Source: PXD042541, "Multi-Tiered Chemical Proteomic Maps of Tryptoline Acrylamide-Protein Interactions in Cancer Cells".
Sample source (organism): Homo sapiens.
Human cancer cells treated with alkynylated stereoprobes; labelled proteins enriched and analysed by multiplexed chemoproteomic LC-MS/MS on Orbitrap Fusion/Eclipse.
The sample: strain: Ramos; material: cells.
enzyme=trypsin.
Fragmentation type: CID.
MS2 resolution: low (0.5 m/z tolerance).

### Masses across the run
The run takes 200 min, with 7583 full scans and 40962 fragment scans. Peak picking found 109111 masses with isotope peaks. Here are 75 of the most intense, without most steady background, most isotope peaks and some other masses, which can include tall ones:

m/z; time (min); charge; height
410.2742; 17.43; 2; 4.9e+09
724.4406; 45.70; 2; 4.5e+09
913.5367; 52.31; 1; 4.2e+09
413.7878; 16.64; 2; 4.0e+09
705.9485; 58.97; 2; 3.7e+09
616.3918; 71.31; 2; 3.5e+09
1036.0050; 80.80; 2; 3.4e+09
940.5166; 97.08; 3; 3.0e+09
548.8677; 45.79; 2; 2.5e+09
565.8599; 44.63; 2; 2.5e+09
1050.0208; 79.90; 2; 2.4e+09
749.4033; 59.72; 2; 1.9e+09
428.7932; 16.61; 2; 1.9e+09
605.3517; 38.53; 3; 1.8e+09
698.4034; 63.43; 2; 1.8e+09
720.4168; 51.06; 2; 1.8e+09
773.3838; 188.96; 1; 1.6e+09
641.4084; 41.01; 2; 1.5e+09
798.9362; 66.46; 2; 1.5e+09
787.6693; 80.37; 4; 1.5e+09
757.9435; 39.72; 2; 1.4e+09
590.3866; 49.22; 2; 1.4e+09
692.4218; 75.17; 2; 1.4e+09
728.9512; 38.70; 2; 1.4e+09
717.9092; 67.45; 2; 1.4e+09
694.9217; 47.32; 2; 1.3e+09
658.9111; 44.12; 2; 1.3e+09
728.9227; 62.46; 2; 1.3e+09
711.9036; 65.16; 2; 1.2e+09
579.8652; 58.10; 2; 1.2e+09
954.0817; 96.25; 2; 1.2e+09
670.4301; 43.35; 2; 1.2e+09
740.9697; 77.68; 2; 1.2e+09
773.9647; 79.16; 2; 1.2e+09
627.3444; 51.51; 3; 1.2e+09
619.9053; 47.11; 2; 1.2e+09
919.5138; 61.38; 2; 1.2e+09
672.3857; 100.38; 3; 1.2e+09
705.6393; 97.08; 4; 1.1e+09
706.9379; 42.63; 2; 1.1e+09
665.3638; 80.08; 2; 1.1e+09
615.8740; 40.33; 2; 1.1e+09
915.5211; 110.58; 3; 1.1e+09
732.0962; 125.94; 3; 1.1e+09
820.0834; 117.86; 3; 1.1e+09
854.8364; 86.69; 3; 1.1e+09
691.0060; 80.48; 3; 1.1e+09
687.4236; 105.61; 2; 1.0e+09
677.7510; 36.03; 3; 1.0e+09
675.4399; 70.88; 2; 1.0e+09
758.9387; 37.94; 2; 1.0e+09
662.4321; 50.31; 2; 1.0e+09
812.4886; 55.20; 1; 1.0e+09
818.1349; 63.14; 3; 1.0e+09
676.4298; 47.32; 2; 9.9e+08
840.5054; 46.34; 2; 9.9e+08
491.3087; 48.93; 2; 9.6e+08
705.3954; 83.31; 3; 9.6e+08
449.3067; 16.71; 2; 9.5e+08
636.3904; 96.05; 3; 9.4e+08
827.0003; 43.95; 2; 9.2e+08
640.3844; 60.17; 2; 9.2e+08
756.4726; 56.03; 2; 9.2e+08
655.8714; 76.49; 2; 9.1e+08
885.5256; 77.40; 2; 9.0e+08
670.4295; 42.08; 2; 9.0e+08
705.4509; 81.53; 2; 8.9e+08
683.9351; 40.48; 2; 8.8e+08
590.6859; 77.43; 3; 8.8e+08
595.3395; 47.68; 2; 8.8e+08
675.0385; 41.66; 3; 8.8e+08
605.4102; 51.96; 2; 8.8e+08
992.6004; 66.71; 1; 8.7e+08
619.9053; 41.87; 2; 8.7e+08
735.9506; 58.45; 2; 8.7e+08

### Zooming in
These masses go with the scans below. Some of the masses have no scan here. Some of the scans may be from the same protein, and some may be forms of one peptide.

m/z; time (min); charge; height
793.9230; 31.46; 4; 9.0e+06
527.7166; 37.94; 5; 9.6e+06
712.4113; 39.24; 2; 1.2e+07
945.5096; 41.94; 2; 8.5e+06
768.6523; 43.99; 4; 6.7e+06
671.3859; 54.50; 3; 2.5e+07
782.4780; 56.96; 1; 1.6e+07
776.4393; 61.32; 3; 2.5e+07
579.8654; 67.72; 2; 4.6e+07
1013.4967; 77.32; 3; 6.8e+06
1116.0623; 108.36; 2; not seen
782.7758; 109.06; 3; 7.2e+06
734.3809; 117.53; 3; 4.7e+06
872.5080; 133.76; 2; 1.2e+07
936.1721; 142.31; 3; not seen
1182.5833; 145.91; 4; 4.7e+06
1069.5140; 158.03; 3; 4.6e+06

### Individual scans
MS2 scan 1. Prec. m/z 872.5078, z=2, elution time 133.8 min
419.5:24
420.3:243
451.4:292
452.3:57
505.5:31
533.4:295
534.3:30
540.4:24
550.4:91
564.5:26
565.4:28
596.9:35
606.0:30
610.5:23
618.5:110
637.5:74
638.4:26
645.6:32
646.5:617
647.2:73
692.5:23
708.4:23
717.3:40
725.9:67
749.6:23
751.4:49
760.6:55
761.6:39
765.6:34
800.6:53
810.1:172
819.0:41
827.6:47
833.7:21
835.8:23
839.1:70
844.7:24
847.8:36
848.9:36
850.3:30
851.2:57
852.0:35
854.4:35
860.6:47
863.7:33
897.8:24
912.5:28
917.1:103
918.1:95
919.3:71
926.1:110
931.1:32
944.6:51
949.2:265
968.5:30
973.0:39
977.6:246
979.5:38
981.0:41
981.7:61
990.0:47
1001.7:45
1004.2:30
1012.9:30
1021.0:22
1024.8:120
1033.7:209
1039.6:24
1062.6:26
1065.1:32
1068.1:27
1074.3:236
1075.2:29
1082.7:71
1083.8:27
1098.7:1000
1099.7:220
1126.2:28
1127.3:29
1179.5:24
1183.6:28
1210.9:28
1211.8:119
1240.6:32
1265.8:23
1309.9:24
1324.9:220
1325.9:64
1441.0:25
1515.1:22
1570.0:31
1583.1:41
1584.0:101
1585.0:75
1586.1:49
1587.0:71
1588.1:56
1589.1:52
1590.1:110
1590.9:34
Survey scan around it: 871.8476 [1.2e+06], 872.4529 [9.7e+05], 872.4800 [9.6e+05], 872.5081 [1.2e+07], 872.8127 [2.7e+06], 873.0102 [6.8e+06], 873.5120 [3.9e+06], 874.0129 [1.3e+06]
Fragment matches:
534.3	y(4)
944.6	y(8)
1001.7	y(9)
1098.7	y(10)
1211.8	y(11)
1324.9	y(12)
420.3	b(1)
533.4	b(2)
646.5	b(3)
800.6	b(5)
1210.9	b(9)
1309.9	b(10)
1441.0	b(11)
1570.0	b(12)
505.5	a(2)
618.5	a(3)
1099.7	y(10) isotope
1325.9	y(12) isotope
Best candidate: (tmtpro)-DLLPGPVTLVMER
Match confidence: confident, 99%

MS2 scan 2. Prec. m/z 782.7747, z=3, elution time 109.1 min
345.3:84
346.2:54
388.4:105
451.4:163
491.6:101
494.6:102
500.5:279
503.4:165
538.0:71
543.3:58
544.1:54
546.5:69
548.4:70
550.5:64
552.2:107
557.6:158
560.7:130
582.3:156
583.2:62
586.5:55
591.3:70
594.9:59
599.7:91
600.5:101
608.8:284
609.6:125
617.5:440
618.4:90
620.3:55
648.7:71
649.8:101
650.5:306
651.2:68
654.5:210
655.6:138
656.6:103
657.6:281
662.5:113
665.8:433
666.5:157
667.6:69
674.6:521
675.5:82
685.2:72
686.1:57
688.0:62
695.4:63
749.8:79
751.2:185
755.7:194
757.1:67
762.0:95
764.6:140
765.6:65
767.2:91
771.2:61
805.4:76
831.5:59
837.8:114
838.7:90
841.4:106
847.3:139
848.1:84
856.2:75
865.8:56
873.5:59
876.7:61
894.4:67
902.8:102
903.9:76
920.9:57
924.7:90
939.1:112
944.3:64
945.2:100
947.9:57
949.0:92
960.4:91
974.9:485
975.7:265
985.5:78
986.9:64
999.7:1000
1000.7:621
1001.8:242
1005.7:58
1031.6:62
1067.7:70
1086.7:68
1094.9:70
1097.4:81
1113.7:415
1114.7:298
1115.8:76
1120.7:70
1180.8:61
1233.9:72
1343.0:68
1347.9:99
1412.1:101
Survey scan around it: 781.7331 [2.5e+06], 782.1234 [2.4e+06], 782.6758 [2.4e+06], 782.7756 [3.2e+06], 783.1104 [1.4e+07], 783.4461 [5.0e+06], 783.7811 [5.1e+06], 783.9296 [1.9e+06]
Fragment matches:
345.3	y(3)
654.5	y(6)
999.7	y(9)
500.5	y(9)^2
1113.7	y(10)
1005.7	b(6)
503.4	b(6)^2
1120.7	b(7)
1233.9	b(8)
617.5	b(8)^2
1347.9	b(9)
674.6	b(9)^2
847.3	b(12)^2
1086.7	b(17)^2
491.6	y(9)-H2O^2
557.6	y(10)^2 or y(5)
1000.7	y(9) isotope
1114.7	y(10) isotope
Best candidate: SEELNK(tmtpro)DLNPFTPLVGIR
Match confidence: confident, 99%

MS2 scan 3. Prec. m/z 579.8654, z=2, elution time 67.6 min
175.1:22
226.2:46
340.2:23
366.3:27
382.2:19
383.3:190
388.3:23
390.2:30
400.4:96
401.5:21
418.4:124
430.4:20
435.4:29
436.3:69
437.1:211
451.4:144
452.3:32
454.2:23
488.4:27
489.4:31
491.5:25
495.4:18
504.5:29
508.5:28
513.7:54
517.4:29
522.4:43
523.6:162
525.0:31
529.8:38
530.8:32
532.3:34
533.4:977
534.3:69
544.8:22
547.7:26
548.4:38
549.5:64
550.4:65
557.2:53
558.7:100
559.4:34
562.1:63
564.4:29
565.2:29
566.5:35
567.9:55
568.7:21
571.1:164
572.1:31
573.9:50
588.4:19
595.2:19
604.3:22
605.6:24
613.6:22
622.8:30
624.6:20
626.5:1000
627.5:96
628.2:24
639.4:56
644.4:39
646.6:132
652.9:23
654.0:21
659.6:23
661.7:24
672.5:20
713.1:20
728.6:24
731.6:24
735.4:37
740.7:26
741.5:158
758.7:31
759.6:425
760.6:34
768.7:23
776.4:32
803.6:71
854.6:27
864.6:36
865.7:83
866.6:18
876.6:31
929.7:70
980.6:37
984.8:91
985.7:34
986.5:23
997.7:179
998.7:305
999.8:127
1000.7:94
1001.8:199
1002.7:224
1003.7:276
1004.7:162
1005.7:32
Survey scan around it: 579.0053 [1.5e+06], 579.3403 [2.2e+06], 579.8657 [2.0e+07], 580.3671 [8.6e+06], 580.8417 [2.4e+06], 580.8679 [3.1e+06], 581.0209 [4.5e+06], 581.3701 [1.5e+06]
Fragment matches:
400.4	y(3)
626.5	y(5)
741.5	y(6)
418.4	b(1)
533.4	b(2)
646.6	b(3)
759.6	b(4)
984.8	b(6)
383.3	y(3)-NH3
495.4	y(4)-H2O
571.1	precursor-H2O^2
401.5	y(3) isotope
534.3	b(2) isotope
627.5	y(5) isotope
760.6	b(4) isotope
985.7	b(6) isotope
Best candidate: (tmtpro)-LDLLPQR
Match confidence: probable, 90%

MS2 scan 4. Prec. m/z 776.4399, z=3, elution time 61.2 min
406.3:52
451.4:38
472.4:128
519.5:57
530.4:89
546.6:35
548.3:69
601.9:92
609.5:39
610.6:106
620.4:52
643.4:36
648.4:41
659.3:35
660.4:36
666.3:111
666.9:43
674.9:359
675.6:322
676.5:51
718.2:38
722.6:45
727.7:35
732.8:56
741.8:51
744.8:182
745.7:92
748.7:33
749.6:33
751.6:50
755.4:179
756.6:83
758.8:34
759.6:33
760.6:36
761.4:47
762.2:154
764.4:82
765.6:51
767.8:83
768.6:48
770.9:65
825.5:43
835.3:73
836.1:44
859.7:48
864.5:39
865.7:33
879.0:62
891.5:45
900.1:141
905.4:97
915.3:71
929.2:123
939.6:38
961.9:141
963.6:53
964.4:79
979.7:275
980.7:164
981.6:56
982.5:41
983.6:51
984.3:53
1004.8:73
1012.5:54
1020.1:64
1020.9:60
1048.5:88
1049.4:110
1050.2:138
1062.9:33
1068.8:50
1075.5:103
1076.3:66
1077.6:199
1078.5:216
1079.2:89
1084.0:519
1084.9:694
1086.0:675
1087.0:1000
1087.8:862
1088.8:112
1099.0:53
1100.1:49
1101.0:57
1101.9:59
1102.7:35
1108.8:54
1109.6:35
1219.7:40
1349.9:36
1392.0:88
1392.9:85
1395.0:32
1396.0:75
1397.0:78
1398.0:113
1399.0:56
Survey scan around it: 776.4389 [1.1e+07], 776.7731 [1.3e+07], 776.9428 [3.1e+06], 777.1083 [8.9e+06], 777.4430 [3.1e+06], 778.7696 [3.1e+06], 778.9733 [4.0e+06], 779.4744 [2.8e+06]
Fragment matches:
530.4	y(4)
659.3	y(5)
610.6	y(7)^2
674.9	y(8)^2
905.4	y(12)^2
961.9	y(13)^2
406.3	b(1)
620.4	b(3)
864.5	b(5)
979.7	b(6)
963.6	b(11)^2
1020.1	b(12)^2
1077.6	b(13)^2
980.7	b(6) isotope
Best candidate: (tmtpro)-TITMLDEQK(tmtpro)EQLNR
Match confidence: confident, 99%

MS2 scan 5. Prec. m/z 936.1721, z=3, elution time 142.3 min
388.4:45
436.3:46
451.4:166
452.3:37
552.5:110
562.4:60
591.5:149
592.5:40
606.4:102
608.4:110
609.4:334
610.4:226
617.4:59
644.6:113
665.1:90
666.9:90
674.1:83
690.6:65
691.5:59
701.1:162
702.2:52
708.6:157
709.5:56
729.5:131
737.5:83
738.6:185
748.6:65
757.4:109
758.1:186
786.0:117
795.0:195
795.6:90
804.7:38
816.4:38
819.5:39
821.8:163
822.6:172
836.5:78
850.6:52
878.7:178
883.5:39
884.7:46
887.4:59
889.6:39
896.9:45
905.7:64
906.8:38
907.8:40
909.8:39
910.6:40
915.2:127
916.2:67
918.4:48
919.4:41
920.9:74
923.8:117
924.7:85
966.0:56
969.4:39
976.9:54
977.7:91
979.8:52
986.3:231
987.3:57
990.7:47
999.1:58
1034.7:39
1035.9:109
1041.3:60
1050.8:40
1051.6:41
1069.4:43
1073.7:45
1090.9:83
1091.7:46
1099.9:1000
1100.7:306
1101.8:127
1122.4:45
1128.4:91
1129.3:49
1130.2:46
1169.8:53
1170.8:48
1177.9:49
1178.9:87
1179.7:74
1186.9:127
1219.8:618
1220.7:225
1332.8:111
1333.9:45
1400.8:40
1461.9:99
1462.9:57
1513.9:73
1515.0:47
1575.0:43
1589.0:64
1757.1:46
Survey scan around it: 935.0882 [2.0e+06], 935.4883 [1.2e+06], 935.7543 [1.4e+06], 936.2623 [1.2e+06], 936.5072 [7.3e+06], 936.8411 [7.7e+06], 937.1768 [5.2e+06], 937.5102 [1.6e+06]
Fragment matches:
451.4	y(1)
552.5	y(2)
609.4	y(3)
708.6	y(4)
836.5	y(5)
923.8	y(6)
1051.6	y(7)
889.6	y(13)^2
795.6	b(5)
644.6	b(9)^2
1400.8	b(10)
701.1	b(10)^2
1513.9	b(11)
757.4	b(11)^2
821.8	b(12)^2
878.7	b(13)^2
986.3	b(15)^2
1099.9	b(17)^2
1128.4	b(18)^2
1178.9	b(19)^2
591.5	y(3)-H2O
690.6	y(4)-H2O
819.5	y(5)-NH3
1090.9	b(17)-H2O^2
452.3	y(1) isotope
709.5	y(4) isotope
924.7	y(6) isotope
1515.0	b(11) isotope
Best candidate: (tmtpro)-GTSNMSFEELLELQSQVGTK(tmtpro)
Match confidence: probable, 90%

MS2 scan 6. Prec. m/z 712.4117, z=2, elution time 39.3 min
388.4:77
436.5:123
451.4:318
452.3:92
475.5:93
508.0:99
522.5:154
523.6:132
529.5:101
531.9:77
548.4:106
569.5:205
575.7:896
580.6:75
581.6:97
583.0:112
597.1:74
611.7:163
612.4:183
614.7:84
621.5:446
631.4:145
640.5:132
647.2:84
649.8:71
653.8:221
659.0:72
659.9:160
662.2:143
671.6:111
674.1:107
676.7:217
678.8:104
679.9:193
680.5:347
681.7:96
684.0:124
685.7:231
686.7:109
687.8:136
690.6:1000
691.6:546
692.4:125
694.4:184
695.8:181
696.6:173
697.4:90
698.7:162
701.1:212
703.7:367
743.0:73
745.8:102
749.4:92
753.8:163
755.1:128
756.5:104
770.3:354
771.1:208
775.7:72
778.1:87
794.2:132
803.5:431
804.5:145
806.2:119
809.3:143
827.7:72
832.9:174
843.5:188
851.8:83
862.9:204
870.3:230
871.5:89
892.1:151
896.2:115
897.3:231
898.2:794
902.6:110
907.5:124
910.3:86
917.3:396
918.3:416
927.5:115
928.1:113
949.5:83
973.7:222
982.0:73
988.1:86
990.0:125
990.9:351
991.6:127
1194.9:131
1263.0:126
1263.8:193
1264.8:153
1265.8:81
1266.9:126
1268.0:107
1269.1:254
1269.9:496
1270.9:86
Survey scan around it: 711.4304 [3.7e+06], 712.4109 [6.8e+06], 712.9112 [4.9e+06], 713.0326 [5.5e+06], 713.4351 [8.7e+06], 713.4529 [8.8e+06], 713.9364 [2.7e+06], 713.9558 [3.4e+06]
Fragment matches:
451.4	y(1)
522.5	y(2)
621.5	y(3)
531.9	y(6)^2
803.5	b(4)
902.6	b(5)
775.7	a(4)
703.7	precursor-H2O^2
452.3	y(1) isotope
804.5	b(4) isotope
Best candidate: (tmtpro)-GYYDVAK(tmtpro)
Match confidence: likely, 80%

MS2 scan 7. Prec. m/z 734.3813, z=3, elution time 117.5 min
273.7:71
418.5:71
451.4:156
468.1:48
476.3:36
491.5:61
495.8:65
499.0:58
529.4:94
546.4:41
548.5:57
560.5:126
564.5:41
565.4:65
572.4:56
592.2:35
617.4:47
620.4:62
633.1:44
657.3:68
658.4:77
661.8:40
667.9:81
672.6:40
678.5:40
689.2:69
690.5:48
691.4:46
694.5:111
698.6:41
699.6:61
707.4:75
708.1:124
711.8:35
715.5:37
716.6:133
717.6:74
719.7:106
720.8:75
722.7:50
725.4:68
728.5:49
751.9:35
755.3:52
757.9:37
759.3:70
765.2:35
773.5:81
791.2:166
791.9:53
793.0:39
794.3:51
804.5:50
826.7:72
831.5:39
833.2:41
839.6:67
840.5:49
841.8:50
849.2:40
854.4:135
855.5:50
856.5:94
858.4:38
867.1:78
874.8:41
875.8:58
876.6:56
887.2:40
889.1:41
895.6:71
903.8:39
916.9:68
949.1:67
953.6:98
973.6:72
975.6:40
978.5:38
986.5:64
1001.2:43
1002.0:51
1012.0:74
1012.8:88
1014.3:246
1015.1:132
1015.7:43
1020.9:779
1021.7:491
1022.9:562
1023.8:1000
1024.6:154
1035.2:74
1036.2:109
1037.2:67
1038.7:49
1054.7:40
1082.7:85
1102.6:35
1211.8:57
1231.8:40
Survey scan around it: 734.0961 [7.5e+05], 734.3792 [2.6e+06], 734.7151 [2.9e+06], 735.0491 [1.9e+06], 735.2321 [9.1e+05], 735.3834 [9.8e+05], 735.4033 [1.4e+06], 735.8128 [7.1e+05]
Fragment matches:
546.4	y(4)
560.5	y(9)^2
491.5	b(1)
620.4	b(2)
707.4	b(3)
854.4	b(4)
953.6	b(5)
1082.7	b(6)
1211.8	b(7)
1014.3	b(14)^2
529.4	y(4)-NH3
855.5	b(4) isotope
Best candidate: (tmtpro)-WESFVEETLTETNRR
Match confidence: confident, 99%

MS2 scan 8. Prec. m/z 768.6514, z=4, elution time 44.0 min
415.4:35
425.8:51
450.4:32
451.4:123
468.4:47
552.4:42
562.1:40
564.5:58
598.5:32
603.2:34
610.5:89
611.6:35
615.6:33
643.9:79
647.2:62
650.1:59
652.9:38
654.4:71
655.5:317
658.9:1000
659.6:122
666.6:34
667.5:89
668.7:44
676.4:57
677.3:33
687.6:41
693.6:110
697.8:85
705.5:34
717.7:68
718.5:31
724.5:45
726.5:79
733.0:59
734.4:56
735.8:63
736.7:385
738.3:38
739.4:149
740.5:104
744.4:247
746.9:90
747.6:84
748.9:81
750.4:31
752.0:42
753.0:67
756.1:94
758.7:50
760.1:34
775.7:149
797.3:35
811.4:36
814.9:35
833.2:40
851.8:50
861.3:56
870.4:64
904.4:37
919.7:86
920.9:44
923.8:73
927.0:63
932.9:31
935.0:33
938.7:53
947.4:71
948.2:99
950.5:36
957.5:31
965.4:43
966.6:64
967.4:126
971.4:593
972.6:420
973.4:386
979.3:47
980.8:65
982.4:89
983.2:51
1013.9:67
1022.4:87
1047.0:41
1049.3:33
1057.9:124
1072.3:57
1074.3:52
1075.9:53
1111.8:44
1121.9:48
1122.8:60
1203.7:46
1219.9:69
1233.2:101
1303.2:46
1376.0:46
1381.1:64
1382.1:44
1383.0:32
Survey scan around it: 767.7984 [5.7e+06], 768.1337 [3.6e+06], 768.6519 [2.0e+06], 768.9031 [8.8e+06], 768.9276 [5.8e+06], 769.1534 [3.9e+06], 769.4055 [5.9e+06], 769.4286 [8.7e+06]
Fragment matches:
736.7	y(3)
1022.4	y(14)^2
1057.9	y(15)^2
468.4	b(1)
667.5	b(3)
982.4	b(14)^2
1233.2	b(18)^2
668.7	b(3) isotope
Best candidate: (tmtpro)-YAQYQASSFQESLREENEK(tmtpro)R
Match confidence: confident, 99%

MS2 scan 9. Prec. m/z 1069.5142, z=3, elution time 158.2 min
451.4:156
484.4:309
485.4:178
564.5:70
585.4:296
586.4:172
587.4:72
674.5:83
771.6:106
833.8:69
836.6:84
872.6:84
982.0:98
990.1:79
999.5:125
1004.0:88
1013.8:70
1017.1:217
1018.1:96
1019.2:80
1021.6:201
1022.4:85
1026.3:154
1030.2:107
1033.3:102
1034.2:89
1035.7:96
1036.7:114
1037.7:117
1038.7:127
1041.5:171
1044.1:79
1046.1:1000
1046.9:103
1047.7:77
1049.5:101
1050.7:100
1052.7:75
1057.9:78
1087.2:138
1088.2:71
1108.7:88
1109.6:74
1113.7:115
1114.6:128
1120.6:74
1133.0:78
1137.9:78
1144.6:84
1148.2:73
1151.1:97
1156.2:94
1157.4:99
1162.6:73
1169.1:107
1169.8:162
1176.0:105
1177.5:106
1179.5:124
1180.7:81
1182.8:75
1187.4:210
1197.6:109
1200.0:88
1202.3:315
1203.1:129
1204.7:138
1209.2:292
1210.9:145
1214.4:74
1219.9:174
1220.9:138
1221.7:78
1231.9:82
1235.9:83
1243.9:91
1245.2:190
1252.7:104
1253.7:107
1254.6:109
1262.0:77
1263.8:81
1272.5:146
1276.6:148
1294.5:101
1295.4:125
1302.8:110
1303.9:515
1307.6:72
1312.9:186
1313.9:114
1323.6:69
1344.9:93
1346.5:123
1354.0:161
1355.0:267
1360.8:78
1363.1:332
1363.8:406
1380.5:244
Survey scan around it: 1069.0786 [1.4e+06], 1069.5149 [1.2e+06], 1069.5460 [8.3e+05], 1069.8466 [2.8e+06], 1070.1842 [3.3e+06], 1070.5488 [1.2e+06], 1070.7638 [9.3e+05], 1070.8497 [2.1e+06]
Fragment matches: none made
Best candidate: unidentified

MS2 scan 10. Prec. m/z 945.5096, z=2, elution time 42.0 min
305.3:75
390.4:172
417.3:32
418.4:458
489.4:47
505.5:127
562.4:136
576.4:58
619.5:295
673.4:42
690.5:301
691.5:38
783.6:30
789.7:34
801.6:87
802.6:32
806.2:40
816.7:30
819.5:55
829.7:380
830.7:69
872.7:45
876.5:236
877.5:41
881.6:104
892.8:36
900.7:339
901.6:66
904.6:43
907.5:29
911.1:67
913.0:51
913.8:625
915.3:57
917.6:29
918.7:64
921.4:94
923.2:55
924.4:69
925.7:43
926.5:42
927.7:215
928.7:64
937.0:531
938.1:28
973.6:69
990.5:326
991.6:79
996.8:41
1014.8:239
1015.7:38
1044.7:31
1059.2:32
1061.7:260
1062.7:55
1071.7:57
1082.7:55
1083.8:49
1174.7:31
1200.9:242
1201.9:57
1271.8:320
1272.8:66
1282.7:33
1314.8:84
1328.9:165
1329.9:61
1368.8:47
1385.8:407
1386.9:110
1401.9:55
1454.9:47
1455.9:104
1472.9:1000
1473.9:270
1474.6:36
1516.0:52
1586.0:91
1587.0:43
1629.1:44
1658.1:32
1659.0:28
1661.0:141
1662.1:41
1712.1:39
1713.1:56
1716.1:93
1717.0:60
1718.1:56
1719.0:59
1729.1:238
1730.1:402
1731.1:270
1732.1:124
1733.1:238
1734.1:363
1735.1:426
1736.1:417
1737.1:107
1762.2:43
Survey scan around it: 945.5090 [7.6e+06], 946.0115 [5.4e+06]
Fragment matches:
489.4	y(4)
576.4	y(5)
690.5	y(6)
819.5	y(7)
876.5	y(8)
990.5	y(9)
1061.7	y(10)
1174.7	y(11)
1271.8	y(12)
1328.9	y(13)
1385.8	y(14)
1472.9	y(15)
418.4	b(1)
505.5	b(2)
562.4	b(3)
619.5	b(4)
829.7	b(6)
900.7	b(7)
1014.8	b(8)
1071.7	b(9)
1200.9	b(10)
1314.8	b(11)
1401.9	b(12)
1516.0	b(13)
1629.1	b(14)
1716.1	b(15)
673.4	y(6)-NH3
973.6	y(9)-NH3
1368.8	y(14)-NH3
1454.9	y(15)-H2O
1455.9	y(15)-NH3
996.8	b(8)-H2O
390.4	a(1)
872.7	a(7)
801.6	a(6) or y(7)-H2O
691.5	y(6) isotope
830.7	b(6) isotope
877.5	y(8) isotope
901.6	b(7) isotope
991.6	y(9) isotope
1015.7	b(8) isotope
1062.7	y(10) isotope
1201.9	b(10) isotope
1272.8	y(12) isotope
1329.9	y(13) isotope
1386.9	y(14) isotope
1473.9	y(15) isotope
1717.0	b(15) isotope
Best candidate: (tmtpro)-LSGGPLANGENSNLSR
Match confidence: confident, 99%

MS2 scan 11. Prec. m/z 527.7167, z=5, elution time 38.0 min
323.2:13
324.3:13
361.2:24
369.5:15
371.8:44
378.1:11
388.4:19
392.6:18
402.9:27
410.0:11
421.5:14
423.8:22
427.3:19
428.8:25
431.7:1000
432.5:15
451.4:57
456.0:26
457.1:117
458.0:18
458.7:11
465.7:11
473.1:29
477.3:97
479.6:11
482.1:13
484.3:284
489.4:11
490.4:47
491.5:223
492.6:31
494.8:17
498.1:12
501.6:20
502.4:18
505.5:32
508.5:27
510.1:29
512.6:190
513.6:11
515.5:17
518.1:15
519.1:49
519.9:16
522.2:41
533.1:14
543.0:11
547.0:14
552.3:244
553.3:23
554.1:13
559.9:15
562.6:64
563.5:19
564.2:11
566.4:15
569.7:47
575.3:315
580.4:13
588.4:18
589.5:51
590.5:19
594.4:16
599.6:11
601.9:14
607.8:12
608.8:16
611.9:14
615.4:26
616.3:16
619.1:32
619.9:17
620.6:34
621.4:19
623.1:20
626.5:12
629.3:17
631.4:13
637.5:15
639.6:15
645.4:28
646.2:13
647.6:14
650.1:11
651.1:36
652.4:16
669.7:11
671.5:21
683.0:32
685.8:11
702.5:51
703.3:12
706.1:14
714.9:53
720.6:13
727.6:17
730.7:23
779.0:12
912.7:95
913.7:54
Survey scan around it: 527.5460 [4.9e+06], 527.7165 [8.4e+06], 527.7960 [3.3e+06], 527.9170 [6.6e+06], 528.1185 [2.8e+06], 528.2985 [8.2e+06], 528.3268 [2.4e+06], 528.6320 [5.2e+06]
Fragment matches:
490.4	y(4)
589.5	y(5)
702.5	y(6)
912.7	y(8)
457.1	y(8)^2
730.7	y(10)^2
552.3	y(12)^3
491.5	b(3)^2
575.3	b(7)^3
590.5	y(5) isotope
703.3	y(6) isotope
913.7	y(8) isotope
Best candidate: (tmtpro)-EK(tmtpro)DGHK(tmtpro)DPLLVEVSR
Match confidence: confident, 99%

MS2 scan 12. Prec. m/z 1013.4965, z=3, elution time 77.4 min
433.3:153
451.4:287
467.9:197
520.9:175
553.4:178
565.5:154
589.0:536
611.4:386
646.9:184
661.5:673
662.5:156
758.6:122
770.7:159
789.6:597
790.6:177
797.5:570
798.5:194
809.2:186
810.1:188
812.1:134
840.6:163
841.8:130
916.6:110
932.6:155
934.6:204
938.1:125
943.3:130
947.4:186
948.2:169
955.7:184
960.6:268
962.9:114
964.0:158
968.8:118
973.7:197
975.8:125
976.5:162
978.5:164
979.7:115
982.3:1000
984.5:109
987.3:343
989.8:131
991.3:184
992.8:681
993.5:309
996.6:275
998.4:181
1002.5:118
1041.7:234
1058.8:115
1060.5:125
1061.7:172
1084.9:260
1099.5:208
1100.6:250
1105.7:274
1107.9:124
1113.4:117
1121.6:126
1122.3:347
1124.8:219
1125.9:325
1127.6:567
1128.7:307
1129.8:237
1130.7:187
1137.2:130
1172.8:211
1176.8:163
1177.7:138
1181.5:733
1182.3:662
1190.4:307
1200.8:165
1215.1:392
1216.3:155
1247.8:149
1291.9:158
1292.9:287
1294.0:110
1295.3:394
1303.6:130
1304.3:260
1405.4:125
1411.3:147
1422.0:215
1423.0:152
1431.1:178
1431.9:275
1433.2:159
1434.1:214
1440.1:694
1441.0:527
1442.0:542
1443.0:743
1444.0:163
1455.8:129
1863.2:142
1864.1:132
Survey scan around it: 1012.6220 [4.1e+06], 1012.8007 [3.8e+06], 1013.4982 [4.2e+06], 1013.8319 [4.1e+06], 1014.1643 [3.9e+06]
Fragment matches:
451.4	y(1)
611.4	y(2)
797.5	y(3)
934.6	y(4)
467.9	y(4)^2
1105.7	y(6)
553.4	y(6)^2
1176.8	y(7)
589.0	y(7)^2
1291.9	y(8)
955.7	y(12)^2
991.3	y(13)^2
1125.9	y(16)^2
1303.6	y(19)^2
433.3	b(1)
661.5	b(3)
789.6	b(4)
1058.8	b(7)
1292.9	b(9)
1121.6	b(17)^2
916.6	y(4)-H2O
987.3	b(15)-H2O^2
662.5	b(3) isotope
790.6	b(4) isotope
798.5	y(3) isotope
1177.7	y(7) isotope
1294.0	b(9) isotope
Best candidate: (tmtpro)-QLDQPTAAYEYYDAGNHWC(cam)K(tmtpro)
Match confidence: confident, 99%

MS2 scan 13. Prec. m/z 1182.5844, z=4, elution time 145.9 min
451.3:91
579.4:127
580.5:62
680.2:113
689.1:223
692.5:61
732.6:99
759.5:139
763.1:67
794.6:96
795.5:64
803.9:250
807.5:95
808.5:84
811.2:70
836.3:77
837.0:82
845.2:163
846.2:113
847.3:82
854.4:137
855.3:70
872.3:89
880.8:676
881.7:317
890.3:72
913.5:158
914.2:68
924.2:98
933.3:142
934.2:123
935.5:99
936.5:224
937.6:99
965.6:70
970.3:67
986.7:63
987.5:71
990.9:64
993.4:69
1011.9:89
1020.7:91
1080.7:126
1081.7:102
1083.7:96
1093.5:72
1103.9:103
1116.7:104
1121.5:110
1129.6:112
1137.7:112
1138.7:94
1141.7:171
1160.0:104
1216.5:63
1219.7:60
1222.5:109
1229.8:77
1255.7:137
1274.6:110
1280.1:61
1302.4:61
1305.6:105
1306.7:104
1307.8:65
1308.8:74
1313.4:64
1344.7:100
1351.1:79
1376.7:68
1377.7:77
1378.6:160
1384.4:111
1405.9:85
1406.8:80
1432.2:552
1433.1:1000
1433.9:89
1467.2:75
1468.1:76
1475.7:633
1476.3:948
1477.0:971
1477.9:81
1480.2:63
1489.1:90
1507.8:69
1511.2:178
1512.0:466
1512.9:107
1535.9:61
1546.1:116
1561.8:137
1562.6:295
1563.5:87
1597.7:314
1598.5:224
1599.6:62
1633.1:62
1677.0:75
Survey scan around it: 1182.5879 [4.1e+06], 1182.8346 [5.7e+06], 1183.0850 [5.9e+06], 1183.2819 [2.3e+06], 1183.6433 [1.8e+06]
Fragment matches:
451.3	y(1)
579.4	y(2)
692.5	y(3)
807.5	y(4)
935.5	y(5)
1405.9	y(9)
1475.7	y(23)^2
1511.2	y(24)^2
1561.8	y(25)^2
680.2	b(4)
936.5	b(6)
993.4	b(7)
1137.7	b(9)
1305.6	b(11)
1376.7	b(12)
1597.7	b(30)^2
1216.5	b(10)-H2O
580.5	y(2) isotope
937.6	b(6) isotope
1138.7	b(9) isotope
1306.7	b(11) isotope
1406.8	y(9) isotope
Best candidate: (tmtpro)-AGSC(cam)QQGSGPAASAATASPQLSSEIENLMSQGYSYQDIQK(tmtpro) selected as M+1
Match confidence: possible, 40%
Other candidates: (tmtpro)-AGSC(cam)QQ(deam)GSGPAASAATASPQLSSEIENLMSQGYSYQDIQK(tmtpro) - unlikely, 10%; (tmtpro)-AGSC(cam)QQGSGPAASAATASPQLSSEIEN(deam)LMSQGYSYQDIQK(tmtpro) - unlikely, 10%; (tmtpro)-AGSC(cam)QQGSGPAASAATASPQLSSEIENLMSQ(deam)GYSYQDIQK(tmtpro) - unlikely, 5%

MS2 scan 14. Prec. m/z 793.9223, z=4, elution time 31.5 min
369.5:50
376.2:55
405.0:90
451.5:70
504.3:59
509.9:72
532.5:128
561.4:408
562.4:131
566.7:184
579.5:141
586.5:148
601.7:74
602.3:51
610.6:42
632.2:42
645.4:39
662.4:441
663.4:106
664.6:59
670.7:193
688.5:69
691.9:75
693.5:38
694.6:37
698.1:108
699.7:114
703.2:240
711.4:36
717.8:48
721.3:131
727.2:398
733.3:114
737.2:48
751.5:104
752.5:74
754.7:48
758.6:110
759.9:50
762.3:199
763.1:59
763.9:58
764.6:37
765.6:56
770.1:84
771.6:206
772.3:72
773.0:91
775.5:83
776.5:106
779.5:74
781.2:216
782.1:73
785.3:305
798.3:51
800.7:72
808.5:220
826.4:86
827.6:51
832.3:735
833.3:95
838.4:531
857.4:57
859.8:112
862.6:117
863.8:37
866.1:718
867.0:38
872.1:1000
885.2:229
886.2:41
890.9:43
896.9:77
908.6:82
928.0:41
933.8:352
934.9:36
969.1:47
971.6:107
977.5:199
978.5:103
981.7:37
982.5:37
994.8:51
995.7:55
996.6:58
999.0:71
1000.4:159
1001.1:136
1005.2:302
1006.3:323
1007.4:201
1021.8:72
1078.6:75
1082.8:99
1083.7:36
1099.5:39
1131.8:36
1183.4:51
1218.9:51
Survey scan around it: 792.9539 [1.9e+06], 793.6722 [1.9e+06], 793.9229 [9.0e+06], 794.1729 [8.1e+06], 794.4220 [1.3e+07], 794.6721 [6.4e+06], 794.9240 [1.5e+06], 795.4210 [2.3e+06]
Fragment matches:
579.5	y(2)
751.5	y(4)
532.5	y(13)^3
885.2	y(15)^2
808.5	b(2)
405.0	b(2)^2
1131.8	b(5)
703.2	b(8)^2
933.8	b(14)^2
733.3	y(4)-H2O
561.4	y(14)^3 or y(2)-H2O
Best candidate: (tmtpro)-K(tmtpro)APLLASDSSSSGGSHSEDGDQK(tmtpro)
Match confidence: confident, 99%

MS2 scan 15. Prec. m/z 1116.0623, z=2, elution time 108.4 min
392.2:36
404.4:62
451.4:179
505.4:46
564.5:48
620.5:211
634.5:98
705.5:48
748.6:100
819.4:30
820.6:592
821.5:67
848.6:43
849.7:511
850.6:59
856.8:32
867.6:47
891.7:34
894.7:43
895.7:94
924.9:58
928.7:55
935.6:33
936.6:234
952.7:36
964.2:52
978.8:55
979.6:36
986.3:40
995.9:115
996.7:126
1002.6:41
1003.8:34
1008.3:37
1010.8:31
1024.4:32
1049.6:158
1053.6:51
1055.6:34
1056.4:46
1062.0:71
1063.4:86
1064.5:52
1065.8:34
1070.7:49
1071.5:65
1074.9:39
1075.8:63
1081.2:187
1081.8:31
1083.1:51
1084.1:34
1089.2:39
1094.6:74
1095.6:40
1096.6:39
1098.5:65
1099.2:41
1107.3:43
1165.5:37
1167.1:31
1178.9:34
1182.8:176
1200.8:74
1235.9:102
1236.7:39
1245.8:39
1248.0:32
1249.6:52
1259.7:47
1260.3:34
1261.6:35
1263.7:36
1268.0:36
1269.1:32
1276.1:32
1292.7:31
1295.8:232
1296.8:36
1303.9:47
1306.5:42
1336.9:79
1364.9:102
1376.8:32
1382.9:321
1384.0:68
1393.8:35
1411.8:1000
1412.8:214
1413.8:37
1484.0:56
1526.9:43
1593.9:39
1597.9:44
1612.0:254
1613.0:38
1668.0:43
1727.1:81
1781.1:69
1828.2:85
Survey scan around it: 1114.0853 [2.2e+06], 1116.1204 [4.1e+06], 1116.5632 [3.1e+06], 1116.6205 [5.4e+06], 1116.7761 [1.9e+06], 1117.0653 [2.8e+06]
Fragment matches:
928.7	y(7)
1200.8	y(10)
1411.8	y(12)
1526.9	y(13)
1597.9	y(14)
1727.1	y(15)
505.4	b(2)
634.5	b(3)
705.5	b(4)
820.6	b(5)
1303.9	b(10)
1182.8	y(10)-H2O
1393.8	y(12)-H2O
821.5	b(5) isotope
1412.8	y(12) isotope
Best candidate: (tmtpro)-SLEADPNSGQSWYFLGR
Match confidence: confident, 99%

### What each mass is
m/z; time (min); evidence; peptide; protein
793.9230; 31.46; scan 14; (tmtpro)-K(tmtpro)APLLASDSSSSGGSHSEDGDQK(tmtpro); PPP6R2
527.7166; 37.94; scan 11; (tmtpro)-EK(tmtpro)DGHK(tmtpro)DPLLVEVSR; ZNF318
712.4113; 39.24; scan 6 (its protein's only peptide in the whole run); (tmtpro)-GYYDVAK(tmtpro) (uncertain); ANKRD11 (or a close relative), if the peptide is right (rests on one peptide)
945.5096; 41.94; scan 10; (tmtpro)-LSGGPLANGENSNLSR; ZNF318
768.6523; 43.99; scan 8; (tmtpro)-YAQYQASSFQESLREENEK(tmtpro)R; KDM6A (or a close relative)
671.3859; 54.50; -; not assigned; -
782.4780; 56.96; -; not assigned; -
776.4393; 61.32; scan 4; (tmtpro)-TITMLDEQK(tmtpro)EQLNR; SNAP23
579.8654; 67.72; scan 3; (tmtpro)-LDLLPQR; CBL
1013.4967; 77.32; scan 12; (tmtpro)-QLDQPTAAYEYYDAGNHWC(cam)K(tmtpro); ZNF318
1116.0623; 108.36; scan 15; (tmtpro)-SLEADPNSGQSWYFLGR; KDM6A (or a close relative)
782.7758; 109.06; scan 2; SEELNK(tmtpro)DLNPFTPLVGIR; YRDC
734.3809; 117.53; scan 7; (tmtpro)-WESFVEETLTETNRR; PPP6R2
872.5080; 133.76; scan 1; (tmtpro)-DLLPGPVTLVMER; YRDC
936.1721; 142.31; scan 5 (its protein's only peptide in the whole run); (tmtpro)-GTSNMSFEELLELQSQVGTK(tmtpro); RRP36 (rests on one peptide)
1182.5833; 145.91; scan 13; (tmtpro)-AGSC(cam)QQGSGPAASAATASPQLSSEIENLMSQGYSYQDIQK(tmtpro) selected as M+1 (only a guess); CBL, if the peptide is right
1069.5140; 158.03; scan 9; not assigned; -

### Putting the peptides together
- Scans 1 and 2: 2 peptides of Threonylcarbamoyl-AMP synthase (YRDC, Q86U90). These scans cover residues 143-173 of its 279 residues.
- Scans 7 and 14: 2 peptides of Serine/threonine-protein phosphatase 6 regulatory subunit 2 (PPP6R2, O75170). These scans cover residues 515-529 and 814-836 of its 966 residues.
- Scans 8 and 15: 2 peptides of Lysine-specific demethylase 6A (KDM6A, O15550). These scans cover residues 276-292 and 1035-1054 of its 1401 residues. Each could also come from a close relative.
- Scans 10, 11 and 12: 3 peptides of Zinc finger protein 318 (ZNF318, Q5VUA4). These scans cover residues 933-947, 1050-1069 and 1591-1606 of its 2279 residues.